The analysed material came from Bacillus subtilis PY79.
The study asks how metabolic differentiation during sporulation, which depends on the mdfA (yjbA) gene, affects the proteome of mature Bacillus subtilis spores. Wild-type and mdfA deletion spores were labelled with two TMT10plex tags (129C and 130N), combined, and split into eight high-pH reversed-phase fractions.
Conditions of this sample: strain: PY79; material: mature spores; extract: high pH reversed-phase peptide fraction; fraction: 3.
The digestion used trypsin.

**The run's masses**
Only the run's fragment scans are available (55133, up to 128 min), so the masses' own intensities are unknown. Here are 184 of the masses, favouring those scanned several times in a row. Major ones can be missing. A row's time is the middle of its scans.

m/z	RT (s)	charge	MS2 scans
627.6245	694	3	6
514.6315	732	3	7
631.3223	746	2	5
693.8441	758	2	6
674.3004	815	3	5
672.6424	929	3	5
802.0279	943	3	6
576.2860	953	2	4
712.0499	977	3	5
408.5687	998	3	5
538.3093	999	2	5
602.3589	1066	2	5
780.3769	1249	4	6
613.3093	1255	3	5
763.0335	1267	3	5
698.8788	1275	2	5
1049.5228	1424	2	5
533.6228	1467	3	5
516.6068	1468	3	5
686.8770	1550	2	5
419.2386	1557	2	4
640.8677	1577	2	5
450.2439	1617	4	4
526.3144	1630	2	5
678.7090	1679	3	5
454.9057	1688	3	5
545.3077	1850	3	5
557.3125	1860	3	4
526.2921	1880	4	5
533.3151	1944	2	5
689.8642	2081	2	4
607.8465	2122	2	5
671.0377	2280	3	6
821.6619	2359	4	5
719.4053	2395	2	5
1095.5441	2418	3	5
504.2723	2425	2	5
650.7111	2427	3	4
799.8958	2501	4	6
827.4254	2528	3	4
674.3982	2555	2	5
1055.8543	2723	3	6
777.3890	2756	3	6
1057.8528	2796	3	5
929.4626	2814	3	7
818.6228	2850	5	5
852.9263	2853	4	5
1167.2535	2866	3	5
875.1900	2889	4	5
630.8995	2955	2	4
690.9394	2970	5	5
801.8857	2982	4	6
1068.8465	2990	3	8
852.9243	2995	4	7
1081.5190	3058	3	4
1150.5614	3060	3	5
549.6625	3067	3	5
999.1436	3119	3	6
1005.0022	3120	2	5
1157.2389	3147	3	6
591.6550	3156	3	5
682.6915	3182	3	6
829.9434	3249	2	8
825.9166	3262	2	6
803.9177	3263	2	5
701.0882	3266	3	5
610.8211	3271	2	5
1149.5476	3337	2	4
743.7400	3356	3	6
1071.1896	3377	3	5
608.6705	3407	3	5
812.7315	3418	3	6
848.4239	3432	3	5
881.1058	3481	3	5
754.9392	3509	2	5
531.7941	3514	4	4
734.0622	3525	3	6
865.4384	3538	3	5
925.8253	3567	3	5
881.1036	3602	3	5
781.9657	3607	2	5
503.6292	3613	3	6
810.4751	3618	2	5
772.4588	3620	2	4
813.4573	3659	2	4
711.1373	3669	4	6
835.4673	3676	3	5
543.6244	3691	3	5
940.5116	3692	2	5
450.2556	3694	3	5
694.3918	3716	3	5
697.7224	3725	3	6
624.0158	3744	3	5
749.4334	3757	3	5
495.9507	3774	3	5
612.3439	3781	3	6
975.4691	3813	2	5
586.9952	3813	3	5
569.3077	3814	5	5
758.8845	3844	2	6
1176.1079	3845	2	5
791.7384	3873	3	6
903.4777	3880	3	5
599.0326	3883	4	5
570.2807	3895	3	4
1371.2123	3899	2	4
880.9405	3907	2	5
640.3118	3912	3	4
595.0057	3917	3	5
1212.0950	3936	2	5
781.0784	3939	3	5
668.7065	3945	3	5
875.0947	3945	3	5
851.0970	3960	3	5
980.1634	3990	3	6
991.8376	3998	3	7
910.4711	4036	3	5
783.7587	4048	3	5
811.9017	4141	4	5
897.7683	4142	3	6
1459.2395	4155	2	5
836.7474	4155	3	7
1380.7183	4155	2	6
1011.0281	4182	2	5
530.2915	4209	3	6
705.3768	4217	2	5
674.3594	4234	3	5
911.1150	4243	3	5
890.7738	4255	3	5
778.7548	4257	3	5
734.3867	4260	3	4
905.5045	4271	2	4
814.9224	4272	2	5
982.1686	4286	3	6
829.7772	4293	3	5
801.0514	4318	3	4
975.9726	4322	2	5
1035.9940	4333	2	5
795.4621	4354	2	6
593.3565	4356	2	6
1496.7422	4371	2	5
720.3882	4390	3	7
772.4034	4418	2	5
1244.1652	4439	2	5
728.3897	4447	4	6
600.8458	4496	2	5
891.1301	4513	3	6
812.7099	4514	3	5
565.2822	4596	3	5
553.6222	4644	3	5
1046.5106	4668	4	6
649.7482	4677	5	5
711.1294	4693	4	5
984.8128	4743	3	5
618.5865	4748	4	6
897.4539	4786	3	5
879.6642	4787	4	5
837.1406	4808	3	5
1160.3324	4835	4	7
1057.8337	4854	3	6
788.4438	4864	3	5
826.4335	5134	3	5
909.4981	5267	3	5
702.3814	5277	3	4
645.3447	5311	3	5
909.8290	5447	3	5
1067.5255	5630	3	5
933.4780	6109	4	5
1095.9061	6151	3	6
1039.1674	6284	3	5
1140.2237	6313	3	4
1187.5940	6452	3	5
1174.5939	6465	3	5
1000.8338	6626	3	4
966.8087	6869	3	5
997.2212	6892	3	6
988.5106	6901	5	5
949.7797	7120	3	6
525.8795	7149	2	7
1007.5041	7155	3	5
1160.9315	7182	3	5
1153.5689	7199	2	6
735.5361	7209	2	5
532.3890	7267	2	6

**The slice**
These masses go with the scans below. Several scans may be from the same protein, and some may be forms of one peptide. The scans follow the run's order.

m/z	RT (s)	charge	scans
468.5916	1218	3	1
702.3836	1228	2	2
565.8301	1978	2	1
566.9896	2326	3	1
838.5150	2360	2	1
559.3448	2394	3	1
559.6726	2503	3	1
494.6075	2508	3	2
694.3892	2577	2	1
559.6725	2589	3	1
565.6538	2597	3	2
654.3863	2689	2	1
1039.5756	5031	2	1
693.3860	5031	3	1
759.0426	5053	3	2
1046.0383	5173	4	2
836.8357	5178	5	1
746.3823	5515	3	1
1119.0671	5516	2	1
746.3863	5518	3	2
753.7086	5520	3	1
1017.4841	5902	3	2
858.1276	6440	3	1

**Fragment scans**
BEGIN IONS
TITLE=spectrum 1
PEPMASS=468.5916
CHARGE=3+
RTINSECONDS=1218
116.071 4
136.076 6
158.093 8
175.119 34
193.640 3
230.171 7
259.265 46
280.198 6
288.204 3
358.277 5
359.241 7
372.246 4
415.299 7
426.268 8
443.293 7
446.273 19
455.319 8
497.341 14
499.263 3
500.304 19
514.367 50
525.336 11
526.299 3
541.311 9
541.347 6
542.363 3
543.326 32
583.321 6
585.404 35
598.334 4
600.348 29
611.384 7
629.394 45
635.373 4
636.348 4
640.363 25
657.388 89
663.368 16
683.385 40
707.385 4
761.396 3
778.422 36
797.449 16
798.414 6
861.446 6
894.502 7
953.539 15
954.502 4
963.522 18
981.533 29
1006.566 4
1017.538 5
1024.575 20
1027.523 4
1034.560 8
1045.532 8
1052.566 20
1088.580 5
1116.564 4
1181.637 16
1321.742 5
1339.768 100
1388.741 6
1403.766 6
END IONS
Fragment ions: y1-NH3 158.093; y1 175.119; b1²⁺ 193.640; tag ion 230.171; y2 288.204; a1 358.277; y3 359.241; a2 415.299; b2-NH3 426.268; b2 443.293; y4 446.273; a3 514.367; b3-NH3 525.336; y5-NH3 526.299; b3 542.363; y5 543.326; y6-NH3 583.321; y6 600.348; a4 629.394; b4-NH3 640.363; b4 657.388; y7-CH4SO 683.385; b6-CH4SO 797.449; y8-CH4SO 798.414; b6 861.446; b7-CH4SO 894.502; y10-CH4SO 954.502; b8-CH4SO 981.533; a8 1017.538; b8-H2O 1027.523; b8 1045.532; b9-CH4SO 1052.566; a9 1088.580; b9 1116.564; p 1403.766
First choice: [TMT6plex]-RGVDM[Oxidation]GPSAIR [99%]

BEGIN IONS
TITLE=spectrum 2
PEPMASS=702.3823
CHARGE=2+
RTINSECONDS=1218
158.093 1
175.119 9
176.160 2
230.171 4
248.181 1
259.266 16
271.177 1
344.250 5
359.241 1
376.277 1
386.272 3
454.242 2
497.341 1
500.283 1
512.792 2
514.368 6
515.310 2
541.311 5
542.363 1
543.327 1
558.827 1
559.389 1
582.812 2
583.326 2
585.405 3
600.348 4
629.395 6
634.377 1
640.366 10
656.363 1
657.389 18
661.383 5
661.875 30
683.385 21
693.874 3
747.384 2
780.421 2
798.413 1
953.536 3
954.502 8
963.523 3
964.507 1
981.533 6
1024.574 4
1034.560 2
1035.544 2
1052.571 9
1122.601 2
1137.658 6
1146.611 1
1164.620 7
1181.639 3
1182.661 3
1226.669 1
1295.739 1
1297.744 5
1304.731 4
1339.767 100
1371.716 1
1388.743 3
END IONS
Same neutral mass as scan 1, at another charge and at about the same time. Recurring here: scan 1's b3, b4, y1, y3, y5 and y6.
Fragment ions: y1-NH3 158.093; y1 175.119; tag ion 230.171; y2-NH3 271.177; y3 359.241; b1 386.272; a3 514.368; b3 542.363; y5 543.327; y6-NH3 583.326; y6 600.348; a4 629.395; b4-NH3 640.366; b4 657.389; y7-CH4SO 683.385; p-NH3²⁺ 693.874; y7 747.384; y8-CH4SO 798.413; y10-CH4SO 954.502; b8-CH4SO 981.533; b9-CH4SO 1052.571
First choice: [TMT6plex]-RGVDM[Oxidation]GPSAIR [99%]

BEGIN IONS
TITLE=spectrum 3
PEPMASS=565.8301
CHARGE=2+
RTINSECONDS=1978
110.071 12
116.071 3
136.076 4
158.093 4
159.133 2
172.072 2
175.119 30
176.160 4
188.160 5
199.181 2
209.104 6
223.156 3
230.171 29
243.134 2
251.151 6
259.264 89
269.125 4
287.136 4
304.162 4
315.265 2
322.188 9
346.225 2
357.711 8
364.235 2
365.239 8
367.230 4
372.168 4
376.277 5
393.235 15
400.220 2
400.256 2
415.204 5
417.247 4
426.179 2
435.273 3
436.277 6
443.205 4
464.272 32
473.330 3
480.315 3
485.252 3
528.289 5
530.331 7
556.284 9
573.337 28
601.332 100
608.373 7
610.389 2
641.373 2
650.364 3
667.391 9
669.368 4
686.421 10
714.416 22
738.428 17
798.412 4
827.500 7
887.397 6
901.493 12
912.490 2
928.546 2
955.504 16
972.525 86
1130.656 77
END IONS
Fragment ions: imm H 110.071; imm Y 136.076; y1-NH3 158.093; y1 175.119; internal AH 209.104; internal HL-CO 223.156; tag ion 230.171; internal IE 243.134; internal HL 251.151; y2-NH3 287.136; y2 304.162; internal AHL 322.188; b4²⁺ 357.711; internal HLI 364.235; a1 365.239; b1 393.235; y3-NH3 400.220; y3 417.247; internal AHLI 435.273; a2 436.277; b2 464.272; y4 530.331; a3 573.337; b3 601.332; y5-NH3 650.364; y5 667.391; a4 686.421; b4 714.416; y6 738.428; b5 827.500; p 1130.656
First choice: [TMT6plex]-YAHLIER [99%]

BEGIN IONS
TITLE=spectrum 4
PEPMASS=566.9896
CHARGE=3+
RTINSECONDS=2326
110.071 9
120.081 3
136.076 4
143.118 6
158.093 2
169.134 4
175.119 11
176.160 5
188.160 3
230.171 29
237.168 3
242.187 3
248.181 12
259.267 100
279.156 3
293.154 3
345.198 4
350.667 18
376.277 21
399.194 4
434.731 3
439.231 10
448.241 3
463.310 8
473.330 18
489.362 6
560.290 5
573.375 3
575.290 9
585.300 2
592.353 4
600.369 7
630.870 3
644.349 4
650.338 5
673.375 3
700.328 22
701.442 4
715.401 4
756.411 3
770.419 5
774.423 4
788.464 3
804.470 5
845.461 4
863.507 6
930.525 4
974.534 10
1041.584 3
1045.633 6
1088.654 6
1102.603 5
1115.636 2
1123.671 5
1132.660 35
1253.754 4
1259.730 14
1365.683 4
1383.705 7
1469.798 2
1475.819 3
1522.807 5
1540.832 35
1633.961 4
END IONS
Fragment ions: imm Y 136.076; y1-NH3 158.093; y1 175.119; tag ion 230.171; y3 439.231; b3 575.290; b5 1045.633; y7 1123.671; b7 1259.730
First choice: [TMT6plex]-TEDIK[TMT6plex]VDTYR as its M+1 isotope [45%]

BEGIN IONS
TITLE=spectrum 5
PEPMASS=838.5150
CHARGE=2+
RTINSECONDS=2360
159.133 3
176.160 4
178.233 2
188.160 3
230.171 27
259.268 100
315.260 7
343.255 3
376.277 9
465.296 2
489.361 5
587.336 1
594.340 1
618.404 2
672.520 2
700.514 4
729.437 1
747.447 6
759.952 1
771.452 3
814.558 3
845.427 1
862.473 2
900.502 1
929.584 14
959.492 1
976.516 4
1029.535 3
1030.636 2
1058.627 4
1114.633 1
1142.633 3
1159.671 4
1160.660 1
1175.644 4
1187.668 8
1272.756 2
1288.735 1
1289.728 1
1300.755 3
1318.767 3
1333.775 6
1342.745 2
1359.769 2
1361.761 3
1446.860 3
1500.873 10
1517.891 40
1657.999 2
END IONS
Fragment ions: tag ion 230.171; a1 315.260; b1 343.255; y1 376.277; b4²⁺ 465.296; y2 489.361; internal K[TMT6plex]ND 587.336; b6²⁺ 594.340; y3 618.404; a2 672.520; b2 700.514; y4-H2O 729.437; y4 747.447; b3 814.558; y5 862.473; b4 929.584; y6-NH3 959.492; y6 976.516; a5 1030.636; b5 1058.627; a6 1159.671; b6 1187.668; a7 1272.756; b7 1300.755; y7 1333.775
First choice: [TMT6plex]-IK[TMT6plex]NDEELK[TMT6plex] [99%]

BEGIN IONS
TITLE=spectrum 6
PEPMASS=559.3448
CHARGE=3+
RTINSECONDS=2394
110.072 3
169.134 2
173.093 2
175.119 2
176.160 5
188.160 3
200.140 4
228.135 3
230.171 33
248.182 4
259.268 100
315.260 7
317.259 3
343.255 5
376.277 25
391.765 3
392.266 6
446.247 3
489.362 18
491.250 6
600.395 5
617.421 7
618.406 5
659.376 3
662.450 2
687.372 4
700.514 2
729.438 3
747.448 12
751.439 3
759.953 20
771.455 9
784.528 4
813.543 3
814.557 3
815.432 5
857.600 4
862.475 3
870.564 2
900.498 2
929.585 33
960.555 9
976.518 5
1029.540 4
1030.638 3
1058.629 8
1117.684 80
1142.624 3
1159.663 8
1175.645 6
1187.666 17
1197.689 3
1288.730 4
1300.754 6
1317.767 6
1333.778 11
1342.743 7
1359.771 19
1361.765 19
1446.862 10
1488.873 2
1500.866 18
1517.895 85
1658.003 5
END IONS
The same neutral mass as scan 5, at another charge. Recurring here: that scan's b7, y1, y2, y3, y4, y5, y6 and y7.
Fragment ions: tag ion 230.171; a1 315.260; b1 343.255; y1 376.277; y2 489.362; y3-H2O 600.395; y3 618.406; b2 700.514; y4-H2O 729.438; y4 747.448; b3 814.557; y5 862.475; b4 929.585; y6 976.518; a5 1030.638; b5 1058.629; b6 1187.666; b7 1300.754; y7 1333.778
First choice: [TMT6plex]-IK[TMT6plex]NDEELK[TMT6plex] [99%]

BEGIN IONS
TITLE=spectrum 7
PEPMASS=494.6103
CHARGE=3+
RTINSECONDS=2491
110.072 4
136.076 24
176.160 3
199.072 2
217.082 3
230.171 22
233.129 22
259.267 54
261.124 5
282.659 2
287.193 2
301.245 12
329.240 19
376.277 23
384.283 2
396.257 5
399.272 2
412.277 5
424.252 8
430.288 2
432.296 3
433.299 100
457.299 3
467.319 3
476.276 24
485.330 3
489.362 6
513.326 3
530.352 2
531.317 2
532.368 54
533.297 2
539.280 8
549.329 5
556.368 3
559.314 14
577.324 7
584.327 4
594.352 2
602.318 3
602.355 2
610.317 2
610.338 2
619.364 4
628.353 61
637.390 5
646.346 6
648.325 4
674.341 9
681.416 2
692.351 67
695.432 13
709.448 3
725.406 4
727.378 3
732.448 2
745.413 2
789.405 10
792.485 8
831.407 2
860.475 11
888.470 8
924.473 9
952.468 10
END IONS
Fragment ions: imm H 110.072; imm Y 136.076; tag ion 230.171; b1 287.193; y1 376.277; a2 396.257; b2 424.252; y2 489.362; b3 539.280; b4 610.317; y4 709.448
First choice: [TMT6plex]-GHN[Deamidated]AYGYLK[TMT6plex] [90%]

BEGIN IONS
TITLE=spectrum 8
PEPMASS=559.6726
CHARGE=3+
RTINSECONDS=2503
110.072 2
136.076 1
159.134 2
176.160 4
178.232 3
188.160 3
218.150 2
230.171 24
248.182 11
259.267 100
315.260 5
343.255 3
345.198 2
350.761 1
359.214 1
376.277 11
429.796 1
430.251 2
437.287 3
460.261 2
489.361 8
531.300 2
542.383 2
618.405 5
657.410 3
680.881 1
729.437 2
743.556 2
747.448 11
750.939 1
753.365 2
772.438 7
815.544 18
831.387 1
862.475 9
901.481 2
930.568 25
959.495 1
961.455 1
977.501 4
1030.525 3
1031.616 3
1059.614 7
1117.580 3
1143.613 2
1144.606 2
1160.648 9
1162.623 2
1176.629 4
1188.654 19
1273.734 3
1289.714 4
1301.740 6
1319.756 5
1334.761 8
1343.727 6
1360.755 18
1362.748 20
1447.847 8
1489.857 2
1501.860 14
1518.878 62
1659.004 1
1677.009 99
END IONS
Against scan 5, the neutral mass is about 0.98 Da heavier. Recurring here: that scan's b1, y1, y2, y3, y4 and y5. Shifted by that mass: that scan's b3 to 815.544, b4 to 930.568, b5 to 1059.614, b6 to 1188.654, b7 to 1301.740.
Fragment ions: tag ion 230.171; a1 315.260; b1 343.255; b2²⁺ 350.761; y1 376.277; y2 489.361; y3 618.405; y4-H2O 729.437; y4 747.448; b3 815.544; y5 862.475; b4 930.568; y6-H2O 959.495; y6 977.501; a5 1031.616; b5 1059.614; b6 1188.654; b7 1301.740; y7 1334.761; p 1677.009
First choice: [TMT6plex]-IK[TMT6plex]N[Deamidated]DEELK[TMT6plex] [99%]

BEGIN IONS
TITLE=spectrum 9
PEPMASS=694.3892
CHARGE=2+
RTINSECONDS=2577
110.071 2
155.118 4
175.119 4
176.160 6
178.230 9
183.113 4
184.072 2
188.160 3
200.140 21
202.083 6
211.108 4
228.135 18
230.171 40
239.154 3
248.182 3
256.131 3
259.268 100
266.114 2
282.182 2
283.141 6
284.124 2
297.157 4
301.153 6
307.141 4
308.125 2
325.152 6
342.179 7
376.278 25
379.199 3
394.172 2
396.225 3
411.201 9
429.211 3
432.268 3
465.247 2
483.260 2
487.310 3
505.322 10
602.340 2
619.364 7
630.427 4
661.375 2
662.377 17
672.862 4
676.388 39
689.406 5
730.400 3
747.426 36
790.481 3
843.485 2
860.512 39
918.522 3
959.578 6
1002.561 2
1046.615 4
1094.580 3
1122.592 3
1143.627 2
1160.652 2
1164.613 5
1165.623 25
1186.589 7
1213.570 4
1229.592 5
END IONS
Fragment ions: internal NS-H2O 184.072; a2 200.140; internal NS 202.083; b2-NH3 211.108; b2 228.135; tag ion 230.171; internal NSV-H2O 283.141; internal NSV 301.153; b3-NH3 325.152; b3 342.179; y1 376.278; b4-H2O 411.201; b4 429.211; y2-H2O 487.310; y2 505.322; y3-NH3 602.340; y3 619.364; y4 676.388; y5-NH3 730.400; y5 747.426; y6-NH3 843.485; y6 860.512; y7 959.578; y8 1046.615; y9-NH3 1143.627; y9 1160.652
First choice: NLNSVLAGNEK[TMT6plex] [99%]

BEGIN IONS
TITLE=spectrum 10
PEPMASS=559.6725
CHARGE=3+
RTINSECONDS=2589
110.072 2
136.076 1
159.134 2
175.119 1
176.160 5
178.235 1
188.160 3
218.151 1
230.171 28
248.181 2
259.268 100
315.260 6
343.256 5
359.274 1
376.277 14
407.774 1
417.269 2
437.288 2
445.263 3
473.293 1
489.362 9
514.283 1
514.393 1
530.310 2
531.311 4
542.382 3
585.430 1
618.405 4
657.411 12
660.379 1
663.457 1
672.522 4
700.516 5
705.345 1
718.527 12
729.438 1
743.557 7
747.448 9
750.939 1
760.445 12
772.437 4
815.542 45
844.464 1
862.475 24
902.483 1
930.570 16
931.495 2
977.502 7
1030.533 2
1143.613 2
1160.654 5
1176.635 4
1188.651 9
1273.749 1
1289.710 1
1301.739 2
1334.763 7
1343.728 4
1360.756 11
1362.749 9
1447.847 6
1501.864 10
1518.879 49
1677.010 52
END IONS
Same precursor as scan 8. Recurring here: scan 8's b7, y1, y2, y3, y4, y5, y6 and y7.
Fragment ions: tag ion 230.171; a1 315.260; b1 343.256; y1 376.277; y2 489.362; b5²⁺ 530.310; y3 618.405; a2 672.522; b2 700.516; y4-H2O 729.438; y4 747.448; b3 815.542; y5-H2O 844.464; y5 862.475; b4 930.570; y6 977.502; a6 1160.654; b6 1188.651; a7 1273.749; b7 1301.739; y7 1334.763; p 1677.010
First choice: [TMT6plex]-IK[TMT6plex]N[Deamidated]DEELK[TMT6plex] [99%]

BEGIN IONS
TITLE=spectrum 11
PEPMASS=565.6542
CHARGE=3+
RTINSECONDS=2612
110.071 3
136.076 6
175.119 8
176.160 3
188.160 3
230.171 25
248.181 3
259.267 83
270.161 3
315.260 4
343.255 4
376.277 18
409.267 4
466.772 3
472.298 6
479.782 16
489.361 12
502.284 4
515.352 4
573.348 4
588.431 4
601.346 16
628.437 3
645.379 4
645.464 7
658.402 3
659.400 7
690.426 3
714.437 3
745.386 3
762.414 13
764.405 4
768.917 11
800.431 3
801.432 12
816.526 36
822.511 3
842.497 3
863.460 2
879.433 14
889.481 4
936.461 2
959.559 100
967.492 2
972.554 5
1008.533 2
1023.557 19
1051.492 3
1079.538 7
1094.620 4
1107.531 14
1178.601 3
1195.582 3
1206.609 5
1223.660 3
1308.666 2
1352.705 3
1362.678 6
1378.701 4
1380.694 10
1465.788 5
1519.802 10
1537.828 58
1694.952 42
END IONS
Fragment ions: tag ion 230.171; y1 376.277; y2 489.361; y3 588.431; b5-NH3 745.386; b5 762.414; a8 1079.538; b8 1107.531; a9 1178.601; b9 1206.609; p 1694.952
First choice: [TMT6plex]-FRGGDESEVLK[TMT6plex] [90%]

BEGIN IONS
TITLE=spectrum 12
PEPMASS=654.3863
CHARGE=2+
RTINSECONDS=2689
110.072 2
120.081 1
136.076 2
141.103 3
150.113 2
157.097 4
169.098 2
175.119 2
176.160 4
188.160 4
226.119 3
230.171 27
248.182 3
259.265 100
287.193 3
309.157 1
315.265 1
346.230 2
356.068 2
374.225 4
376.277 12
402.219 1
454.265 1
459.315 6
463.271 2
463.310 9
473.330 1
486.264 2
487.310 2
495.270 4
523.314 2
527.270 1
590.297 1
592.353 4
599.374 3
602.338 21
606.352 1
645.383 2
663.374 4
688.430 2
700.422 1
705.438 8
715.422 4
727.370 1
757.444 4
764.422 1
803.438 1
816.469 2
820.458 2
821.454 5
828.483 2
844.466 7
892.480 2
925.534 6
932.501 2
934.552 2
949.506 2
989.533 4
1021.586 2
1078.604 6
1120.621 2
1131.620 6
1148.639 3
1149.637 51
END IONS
Fragment ions: tag ion 230.171; b1 287.193; a2 346.230; b2 374.225; y1 376.277; y5-NH3²⁺ 402.219; a3 459.315; y2 463.310; b3 487.310; y3 592.353; b4 602.338; y4 705.438; b5 715.422; y5-NH3 803.438; a6 816.469; y5 820.458; b6 844.466
First choice: [TMT6plex]-GSLDLESK[TMT6plex] as its M+1 isotope [99%]

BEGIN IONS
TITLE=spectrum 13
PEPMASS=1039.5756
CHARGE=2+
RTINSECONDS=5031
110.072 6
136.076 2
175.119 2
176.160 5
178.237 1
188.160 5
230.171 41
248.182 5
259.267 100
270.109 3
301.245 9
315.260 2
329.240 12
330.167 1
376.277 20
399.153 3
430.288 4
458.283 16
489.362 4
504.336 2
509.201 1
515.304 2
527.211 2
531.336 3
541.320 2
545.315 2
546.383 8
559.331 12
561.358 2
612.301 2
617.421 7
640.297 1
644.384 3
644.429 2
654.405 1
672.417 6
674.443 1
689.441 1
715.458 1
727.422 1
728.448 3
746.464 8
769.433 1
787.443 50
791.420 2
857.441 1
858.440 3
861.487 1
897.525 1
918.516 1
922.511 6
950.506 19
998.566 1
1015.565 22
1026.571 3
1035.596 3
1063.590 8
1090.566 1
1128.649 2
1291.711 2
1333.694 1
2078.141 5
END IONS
Fragment ions: imm Y 136.076; tag ion 230.171; internal PGD 270.109; a1 301.245; b1 329.240; internal TLD 330.167; y1 376.277; internal PGDE 399.153; a2 430.288; b2 458.283; y2 489.362; internal PGDEAG 527.211; a3 531.336; b3-H2O 541.320; y3 546.383; b3 559.331; y4 617.421; b4-H2O 654.405; b4 672.417; y5-H2O 728.448; y5 746.464; b5-H2O 769.433; b5 787.443; y6 861.487; y7 918.516; a6 922.511; b6 950.506; y8 1015.565; a7 1035.596; b7 1063.590; y9 1128.649; y10 1291.711; p 2078.141
First choice: [TMT6plex]-VETLDYLPGDEAGIK[TMT6plex] [99%]

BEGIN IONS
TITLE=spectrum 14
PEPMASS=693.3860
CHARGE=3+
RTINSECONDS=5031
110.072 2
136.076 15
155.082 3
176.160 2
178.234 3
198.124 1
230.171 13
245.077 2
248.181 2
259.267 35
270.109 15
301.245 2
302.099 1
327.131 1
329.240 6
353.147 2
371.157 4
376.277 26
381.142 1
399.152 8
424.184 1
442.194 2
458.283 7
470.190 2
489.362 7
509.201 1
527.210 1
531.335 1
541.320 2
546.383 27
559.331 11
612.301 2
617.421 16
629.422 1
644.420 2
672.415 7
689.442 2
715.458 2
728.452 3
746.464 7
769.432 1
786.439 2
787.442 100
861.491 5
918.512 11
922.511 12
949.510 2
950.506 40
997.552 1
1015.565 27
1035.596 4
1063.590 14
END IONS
The same neutral mass as scan 13, at another charge and at about the same time. The peaks in common include that scan's y1, y2, y3, y4, y5, y6, y7 and y8.
Fragment ions: imm Y 136.076; internal PG 155.082; tag ion 230.171; internal DE 245.077; internal PGD 270.109; a1 301.245; internal GDE 302.099; b1 329.240; y1 376.277; internal PGDE 399.152; b2 458.283; internal PGDEA 470.190; y2 489.362; internal PGDEAG 527.210; a3 531.335; b3-H2O 541.320; y3 546.383; b3 559.331; y4 617.421; a4 644.420; b4 672.415; y5-H2O 728.452; y5 746.464; b5-H2O 769.432; b5 787.442; y6 861.491; y7 918.512; a6 922.511; b6 950.506; y8-H2O 997.552; y8 1015.565; a7 1035.596; b7 1063.590
First choice: [TMT6plex]-VETLDYLPGDEAGIK[TMT6plex] [99%]

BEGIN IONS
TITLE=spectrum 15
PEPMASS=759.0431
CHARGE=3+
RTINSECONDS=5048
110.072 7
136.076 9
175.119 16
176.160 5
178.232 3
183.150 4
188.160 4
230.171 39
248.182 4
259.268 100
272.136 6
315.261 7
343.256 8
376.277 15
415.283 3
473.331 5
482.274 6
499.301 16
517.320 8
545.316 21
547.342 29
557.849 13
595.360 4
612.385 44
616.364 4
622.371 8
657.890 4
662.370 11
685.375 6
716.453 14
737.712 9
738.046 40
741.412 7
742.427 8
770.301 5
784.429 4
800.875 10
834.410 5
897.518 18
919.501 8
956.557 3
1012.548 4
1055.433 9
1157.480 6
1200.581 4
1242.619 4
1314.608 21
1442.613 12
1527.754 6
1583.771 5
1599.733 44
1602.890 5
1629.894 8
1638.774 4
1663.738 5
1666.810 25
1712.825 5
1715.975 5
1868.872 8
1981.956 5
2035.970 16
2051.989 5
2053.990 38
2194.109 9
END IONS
Fragment ions: imm Y 136.076; y1 175.119; tag ion 230.171; y2-NH3 272.136; a1 315.261; b1 343.256; y4-NH3 482.274; y4 499.301; a3 517.320; b3 545.316; y5-NH3 595.360; y5 612.385; b5-CH4SO 685.375; p-CH4SO³⁺ 737.712; y7 784.429; y8 897.518; y9 1012.548; b10-CH4SO 1314.608; y14 1583.771; b13-CH4SO 1599.733; b13 1663.738; y15-CH4SO 1666.810; b14-CH4SO 1712.825; y17-CH4SO 1868.872
First choice: [TMT6plex]-LSDM[Oxidation]GYTVEDLGDIPINR, carrying a sodium ion in place of a proton (+21.982 Da) at an undetermined site [90%]

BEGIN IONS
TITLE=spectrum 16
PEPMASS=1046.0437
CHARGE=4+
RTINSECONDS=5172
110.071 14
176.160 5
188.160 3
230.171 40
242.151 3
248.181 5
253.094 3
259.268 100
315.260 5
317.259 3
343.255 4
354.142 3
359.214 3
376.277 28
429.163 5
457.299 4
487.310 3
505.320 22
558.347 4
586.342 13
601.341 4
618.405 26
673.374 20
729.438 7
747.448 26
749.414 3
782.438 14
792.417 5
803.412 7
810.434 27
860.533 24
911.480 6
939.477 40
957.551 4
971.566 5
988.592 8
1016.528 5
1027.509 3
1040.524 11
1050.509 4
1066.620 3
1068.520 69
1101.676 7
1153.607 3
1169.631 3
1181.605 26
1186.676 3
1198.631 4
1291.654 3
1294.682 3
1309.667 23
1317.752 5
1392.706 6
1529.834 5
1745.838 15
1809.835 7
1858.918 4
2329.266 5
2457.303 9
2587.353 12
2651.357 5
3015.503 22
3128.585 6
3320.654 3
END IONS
Fragment ions: imm H 110.071; tag ion 230.171; internal LQ 242.151; internal HD 253.094; a1 315.260; b1 343.255; internal ESH 354.142; y1 376.277; internal PDTD 429.163; b2 457.299; y2-H2O 487.310; y2 505.320; a3 558.347; b3 586.342; y3 618.405; b4 673.374; y4-H2O 729.438; y4 747.448; a5 782.438; b5-H2O 792.417; b5 810.434; y5 860.533; a6 911.480; b6 939.477; y6-NH3 971.566; y6 988.592; a7 1040.524; b7-H2O 1050.509; b7 1068.520; y7 1101.676; a8 1153.607; b8 1181.605; b9-H2O 1291.654; b9 1309.667; y9 1317.752; b10-CH4SO 1392.706; y11 1529.834; b13-CH4SO 1745.838; b13 1809.835; b14-CH4SO 1858.918; b16-CH4SO 2329.266; b18-CH4SO 2587.353; b18 2651.357; b22-CH4SO 3015.503; b23-CH4SO 3128.585; b24 3320.654
First choice: [TMT6plex]-LNESHEELQM[Oxidation]THDLLK[TMT6plex]EEPDTDLQLELEK[TMT6plex] as its M+1 isotope [99%]

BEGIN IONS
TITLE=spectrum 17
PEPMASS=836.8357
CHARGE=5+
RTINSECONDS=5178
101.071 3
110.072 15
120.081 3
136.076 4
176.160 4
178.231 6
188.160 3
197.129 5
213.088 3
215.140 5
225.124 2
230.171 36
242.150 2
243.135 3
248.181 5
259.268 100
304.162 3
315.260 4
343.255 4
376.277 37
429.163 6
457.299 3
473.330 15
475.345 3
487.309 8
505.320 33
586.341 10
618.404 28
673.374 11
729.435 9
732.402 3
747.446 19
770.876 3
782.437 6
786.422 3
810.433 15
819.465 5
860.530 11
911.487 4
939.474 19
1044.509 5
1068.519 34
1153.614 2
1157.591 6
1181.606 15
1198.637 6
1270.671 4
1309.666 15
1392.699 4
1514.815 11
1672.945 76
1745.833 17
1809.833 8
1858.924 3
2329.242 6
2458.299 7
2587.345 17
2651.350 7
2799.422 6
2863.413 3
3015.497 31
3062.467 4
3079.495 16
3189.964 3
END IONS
Fragment ions: imm Q 101.071; imm H 110.072; internal PD 213.088; internal EL-CO 215.140; internal EL-H2O 225.124; tag ion 230.171; internal LQ 242.150; internal EL 243.135; a1 315.260; b1 343.255; y1 376.277; internal PDTD 429.163; b2 457.299; y2-H2O 487.309; y2 505.320; b3 586.341; y3 618.404; b4 673.374; y4-H2O 729.435; y4 747.446; a5 782.437; b5 810.433; y5 860.530; a6 911.487; b6 939.474; b7 1068.519; a8 1153.614; b8 1181.606; b9 1309.666; b10-CH4SO 1392.699; b13-CH4SO 1745.833; b13 1809.833; b14-CH4SO 1858.924; b17-CH4SO 2458.299; b18-CH4SO 2587.345; b18 2651.350; b20-CH4SO 2799.422; b20 2863.413; b22-CH4SO 3015.497; b22-NH3 3062.467; b22 3079.495
First choice: [TMT6plex]-LNESHEELQM[Oxidation]THDLLK[TMT6plex]EEPDTDLQLELEK[TMT6plex] [99%]

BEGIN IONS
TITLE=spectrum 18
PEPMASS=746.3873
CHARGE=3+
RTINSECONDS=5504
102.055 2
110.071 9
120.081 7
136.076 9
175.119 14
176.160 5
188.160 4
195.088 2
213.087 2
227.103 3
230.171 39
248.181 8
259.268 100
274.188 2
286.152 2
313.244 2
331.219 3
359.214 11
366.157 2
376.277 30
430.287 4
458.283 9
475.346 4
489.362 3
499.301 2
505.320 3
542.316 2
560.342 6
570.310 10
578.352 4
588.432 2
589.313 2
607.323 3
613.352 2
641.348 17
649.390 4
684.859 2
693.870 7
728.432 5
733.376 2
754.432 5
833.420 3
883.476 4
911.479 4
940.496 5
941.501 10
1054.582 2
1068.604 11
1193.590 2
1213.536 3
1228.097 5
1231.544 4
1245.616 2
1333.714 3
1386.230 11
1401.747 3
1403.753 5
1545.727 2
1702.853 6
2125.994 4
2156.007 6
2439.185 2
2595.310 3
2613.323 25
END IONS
Fragment ions: imm E 102.055; imm Y 136.076; y1 175.119; tag ion 230.171; b2 430.287; y4 499.301; b5 733.376
First choice: [TMT6plex]-LSDMGYTVEDLGDIPINR [60%]

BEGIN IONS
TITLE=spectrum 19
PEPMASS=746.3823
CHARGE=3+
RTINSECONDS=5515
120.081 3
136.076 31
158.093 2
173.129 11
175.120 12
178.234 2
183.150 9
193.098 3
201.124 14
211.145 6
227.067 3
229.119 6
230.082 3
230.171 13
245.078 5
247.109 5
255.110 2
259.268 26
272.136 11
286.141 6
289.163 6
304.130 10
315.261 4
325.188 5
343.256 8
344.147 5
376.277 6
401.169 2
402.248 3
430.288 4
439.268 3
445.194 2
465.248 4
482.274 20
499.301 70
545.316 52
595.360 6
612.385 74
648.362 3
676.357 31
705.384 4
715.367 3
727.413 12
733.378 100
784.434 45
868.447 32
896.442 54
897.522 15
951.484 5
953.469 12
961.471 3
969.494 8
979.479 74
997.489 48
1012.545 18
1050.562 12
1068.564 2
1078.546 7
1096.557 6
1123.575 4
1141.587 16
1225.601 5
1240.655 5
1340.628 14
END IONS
Compared with scan 15, this peptide measures about 37.98 Da lighter. The peaks in common include that scan's b1, b3, y1, y4, y5, y7, y8 and y9.
Fragment ions: imm Y 136.076; y1-NH3 158.093; internal TV-CO 173.129; y1 175.120; internal IP-CO 183.150; internal TV 201.124; internal IP 211.145; internal ED-H2O 227.067; internal VE 229.119; tag ion 230.171; internal ED 245.078; y2-NH3 272.136; internal DLG 286.141; y2 289.163; a1 315.261; internal PIN 325.188; b1 343.256; internal VED 344.147; internal DLGD 401.169; y3 402.248; b2 430.288; internal TVED 445.194; y4-NH3 482.274; y4 499.301; b3 545.316; y5-NH3 595.360; y5 612.385; a4 648.362; b4 676.357; a5 705.384; b5-H2O 715.367; y6 727.413; b5 733.378; y7 784.434; a6 868.447; b6 896.442; y8 897.522; a7 969.494; b7-H2O 979.479; b7 997.489; y9 1012.545; a8 1068.564; b8-H2O 1078.546; b8 1096.557; y10-H2O 1123.575; y10 1141.587; b9 1225.601; y11 1240.655; b10 1340.628
First choice: [TMT6plex]-LSDMGYTVEDLGDIPINR [99%]

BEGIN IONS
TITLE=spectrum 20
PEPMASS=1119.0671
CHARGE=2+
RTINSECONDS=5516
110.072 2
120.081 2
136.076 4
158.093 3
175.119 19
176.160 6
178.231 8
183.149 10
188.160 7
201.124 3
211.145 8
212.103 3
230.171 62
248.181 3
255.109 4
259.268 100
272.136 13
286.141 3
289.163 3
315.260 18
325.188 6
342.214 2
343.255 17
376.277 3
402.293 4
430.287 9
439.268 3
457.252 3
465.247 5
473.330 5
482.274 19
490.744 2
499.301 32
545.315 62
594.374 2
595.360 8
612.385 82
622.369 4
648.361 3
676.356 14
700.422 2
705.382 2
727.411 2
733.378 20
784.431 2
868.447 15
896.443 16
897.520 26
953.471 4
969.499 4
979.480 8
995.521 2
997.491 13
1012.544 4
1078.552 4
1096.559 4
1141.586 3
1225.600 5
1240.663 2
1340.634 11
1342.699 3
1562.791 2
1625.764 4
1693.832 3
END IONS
The same neutral mass as scan 19, in a different charge state and at about the same time. The peaks in common include scan 19's y4, y5, y6, y7, y8, y9, y10 and y11.
Fragment ions: imm Y 136.076; y1-NH3 158.093; y1 175.119; internal IP-CO 183.149; internal TV 201.124; internal IP 211.145; tag ion 230.171; y2-NH3 272.136; internal DLG 286.141; y2 289.163; a1 315.260; internal PIN 325.188; b1 343.255; a2 402.293; b2 430.287; y4-NH3 482.274; y4 499.301; b3 545.315; y5-NH3 595.360; y5 612.385; a4 648.361; b4 676.356; a5 705.382; y6 727.411; b5 733.378; y7 784.431; a6 868.447; b6 896.443; y8 897.520; a7 969.499; b7-H2O 979.480; y9-NH3 995.521; b7 997.491; y9 1012.544; b8-H2O 1078.552; b8 1096.559; y10 1141.586; b9 1225.600; y11 1240.663; b10 1340.634; b13 1625.764
First choice: [TMT6plex]-LSDMGYTVEDLGDIPINR [99%]

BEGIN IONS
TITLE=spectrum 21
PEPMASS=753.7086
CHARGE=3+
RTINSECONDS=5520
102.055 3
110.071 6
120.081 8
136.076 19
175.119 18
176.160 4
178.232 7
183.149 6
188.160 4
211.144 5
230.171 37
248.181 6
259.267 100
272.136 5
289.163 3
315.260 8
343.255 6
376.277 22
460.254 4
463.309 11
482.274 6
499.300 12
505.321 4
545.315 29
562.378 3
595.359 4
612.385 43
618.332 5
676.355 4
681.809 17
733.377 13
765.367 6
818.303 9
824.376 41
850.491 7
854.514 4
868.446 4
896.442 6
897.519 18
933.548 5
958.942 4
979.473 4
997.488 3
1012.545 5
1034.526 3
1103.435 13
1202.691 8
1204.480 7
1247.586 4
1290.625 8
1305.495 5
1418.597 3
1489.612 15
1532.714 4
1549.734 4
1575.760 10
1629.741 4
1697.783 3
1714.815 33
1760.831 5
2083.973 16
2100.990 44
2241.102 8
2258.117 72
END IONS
Against scan 15, the neutral mass is about 16.00 Da lighter. Shared peaks include scan 15's b1, b3, y1, y4, y5, y8 and y9.
Fragment ions: imm Y 136.076; y1 175.119; tag ion 230.171; y2-NH3 272.136; y2 289.163; a1 315.260; b1 343.255; y4-NH3 482.274; y4 499.300; b3 545.315; y5-NH3 595.359; y5 612.385; b4 676.355; b5 733.377; a6 868.446; b6 896.442; y8 897.519; y17²⁺ 958.942; b7-H2O 979.473; b7 997.488; y9 1012.545; b9 1247.586; b12 1532.714; b13-H2O 1629.741; y15-NH3 1697.783; y15 1714.815; b14 1760.831
First choice: [TMT6plex]-LSDMGYTVEDLGDIPINR plus a sodium ion in place of a proton (+21.982 Da), site not determined [90%]

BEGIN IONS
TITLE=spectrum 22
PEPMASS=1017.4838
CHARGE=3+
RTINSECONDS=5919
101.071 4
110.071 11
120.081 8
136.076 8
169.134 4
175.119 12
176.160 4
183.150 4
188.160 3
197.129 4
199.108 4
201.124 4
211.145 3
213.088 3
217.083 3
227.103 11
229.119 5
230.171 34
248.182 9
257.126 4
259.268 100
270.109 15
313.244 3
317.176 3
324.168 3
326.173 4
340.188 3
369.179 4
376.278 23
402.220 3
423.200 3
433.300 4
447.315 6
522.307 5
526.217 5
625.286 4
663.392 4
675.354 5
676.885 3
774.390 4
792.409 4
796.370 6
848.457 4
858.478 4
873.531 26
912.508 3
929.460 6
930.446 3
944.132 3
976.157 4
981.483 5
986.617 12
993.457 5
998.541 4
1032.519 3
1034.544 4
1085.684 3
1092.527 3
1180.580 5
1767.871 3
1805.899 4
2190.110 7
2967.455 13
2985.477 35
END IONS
Fragment ions: imm Q 101.071; imm F 120.081; imm Y 136.076; y1 175.119; tag ion 230.171; y4 522.307; b4 675.354; b7-CH4SO 929.460; b7 993.457; y8 998.541; b8 1092.527
First choice: [TMT6plex]-TNTEM[Oxidation]GNVQAVM[Oxidation]DGDIDTFIDAYLR [90%]

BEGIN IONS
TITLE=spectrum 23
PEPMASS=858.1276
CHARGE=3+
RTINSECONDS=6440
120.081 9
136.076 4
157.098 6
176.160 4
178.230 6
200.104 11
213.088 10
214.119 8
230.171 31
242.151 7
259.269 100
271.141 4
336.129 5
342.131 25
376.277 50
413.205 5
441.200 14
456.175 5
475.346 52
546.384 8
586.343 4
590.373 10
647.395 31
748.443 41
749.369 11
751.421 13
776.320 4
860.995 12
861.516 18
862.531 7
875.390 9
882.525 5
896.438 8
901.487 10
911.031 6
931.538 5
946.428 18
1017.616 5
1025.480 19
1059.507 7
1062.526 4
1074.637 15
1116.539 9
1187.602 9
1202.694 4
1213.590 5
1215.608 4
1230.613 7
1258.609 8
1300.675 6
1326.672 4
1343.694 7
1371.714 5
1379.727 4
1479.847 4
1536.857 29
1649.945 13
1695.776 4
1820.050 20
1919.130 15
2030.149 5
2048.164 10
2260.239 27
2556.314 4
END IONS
Fragment ions: imm F 120.081; imm Y 136.076; tag ion 230.171; y1 376.277; b4 749.369; y4 751.421; b5 896.438; b6 1025.480
First choice: [TMT6plex]-EFNEFELQLLLSEPYDK[TMT6plex] [90%]

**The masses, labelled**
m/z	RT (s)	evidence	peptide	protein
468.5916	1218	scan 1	[TMT6plex]-RGVDM[Oxidation]GPSAIR	rocF
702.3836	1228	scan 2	[TMT6plex]-RGVDM[Oxidation]GPSAIR	rocF
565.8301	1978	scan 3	[TMT6plex]-YAHLIER	rocF
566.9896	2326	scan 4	[TMT6plex]-TEDIK[TMT6plex]VDTYR as its M+1 isotope (only a guess)	prfB, if the peptide is right
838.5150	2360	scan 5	[TMT6plex]-IK[TMT6plex]NDEELK[TMT6plex]	rocF
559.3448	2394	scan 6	[TMT6plex]-IK[TMT6plex]NDEELK[TMT6plex]	rocF
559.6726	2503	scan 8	[TMT6plex]-IK[TMT6plex]N[Deamidated]DEELK[TMT6plex]	rocF
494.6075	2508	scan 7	[TMT6plex]-GHN[Deamidated]AYGYLK[TMT6plex]	prfB
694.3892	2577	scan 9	NLNSVLAGNEK[TMT6plex]	rocF
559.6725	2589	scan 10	[TMT6plex]-IK[TMT6plex]N[Deamidated]DEELK[TMT6plex]	rocF
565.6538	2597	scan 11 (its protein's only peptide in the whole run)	[TMT6plex]-FRGGDESEVLK[TMT6plex]	malK (rests on one peptide)
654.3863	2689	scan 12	[TMT6plex]-GSLDLESK[TMT6plex] as its M+1 isotope	prfB
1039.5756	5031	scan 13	[TMT6plex]-VETLDYLPGDEAGIK[TMT6plex]	prfB
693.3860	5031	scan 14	[TMT6plex]-VETLDYLPGDEAGIK[TMT6plex]	prfB
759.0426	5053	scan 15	[TMT6plex]-LSDM[Oxidation]GYTVEDLGDIPINR and a sodium ion in place of a proton (+21.982 Da), position not fixed by the fragments	rocF
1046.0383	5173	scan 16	[TMT6plex]-LNESHEELQM[Oxidation]THDLLK[TMT6plex]EEPDTDLQLELEK[TMT6plex] as its M+1 isotope	prfB
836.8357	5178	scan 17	[TMT6plex]-LNESHEELQM[Oxidation]THDLLK[TMT6plex]EEPDTDLQLELEK[TMT6plex]	prfB
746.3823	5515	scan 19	[TMT6plex]-LSDMGYTVEDLGDIPINR	rocF
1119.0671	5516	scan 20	[TMT6plex]-LSDMGYTVEDLGDIPINR	rocF
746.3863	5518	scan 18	[TMT6plex]-LSDMGYTVEDLGDIPINR (uncertain)	rocF, if the peptide is right
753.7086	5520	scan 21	[TMT6plex]-LSDMGYTVEDLGDIPINR + a sodium ion in place of a proton (+21.982 Da) (site open)	rocF
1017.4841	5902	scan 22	[TMT6plex]-TNTEM[Oxidation]GNVQAVM[Oxidation]DGDIDTFIDAYLR	prfB
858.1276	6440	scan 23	[TMT6plex]-EFNEFELQLLLSEPYDK[TMT6plex]	prfB

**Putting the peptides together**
- Scans 1, 2, 3, 5, 6, 8, 9, 10, 15, 19, 20 and 21: 5 peptides of Arginase (rocF, P39138). These scans cover residues 19-54 and 57-75 of its 296 residues. Scan 18 may belong here too.
- Scans 7, 12, 13, 14, 16, 17, 22 and 23: 6 peptides of Peptide chain release factor 2 (prfB, P28367). These scans cover residues 22-29, 72-100, 108-124, 162-176, 184-192 and 338-362 of its 366 residues. Scan 4 may belong here too.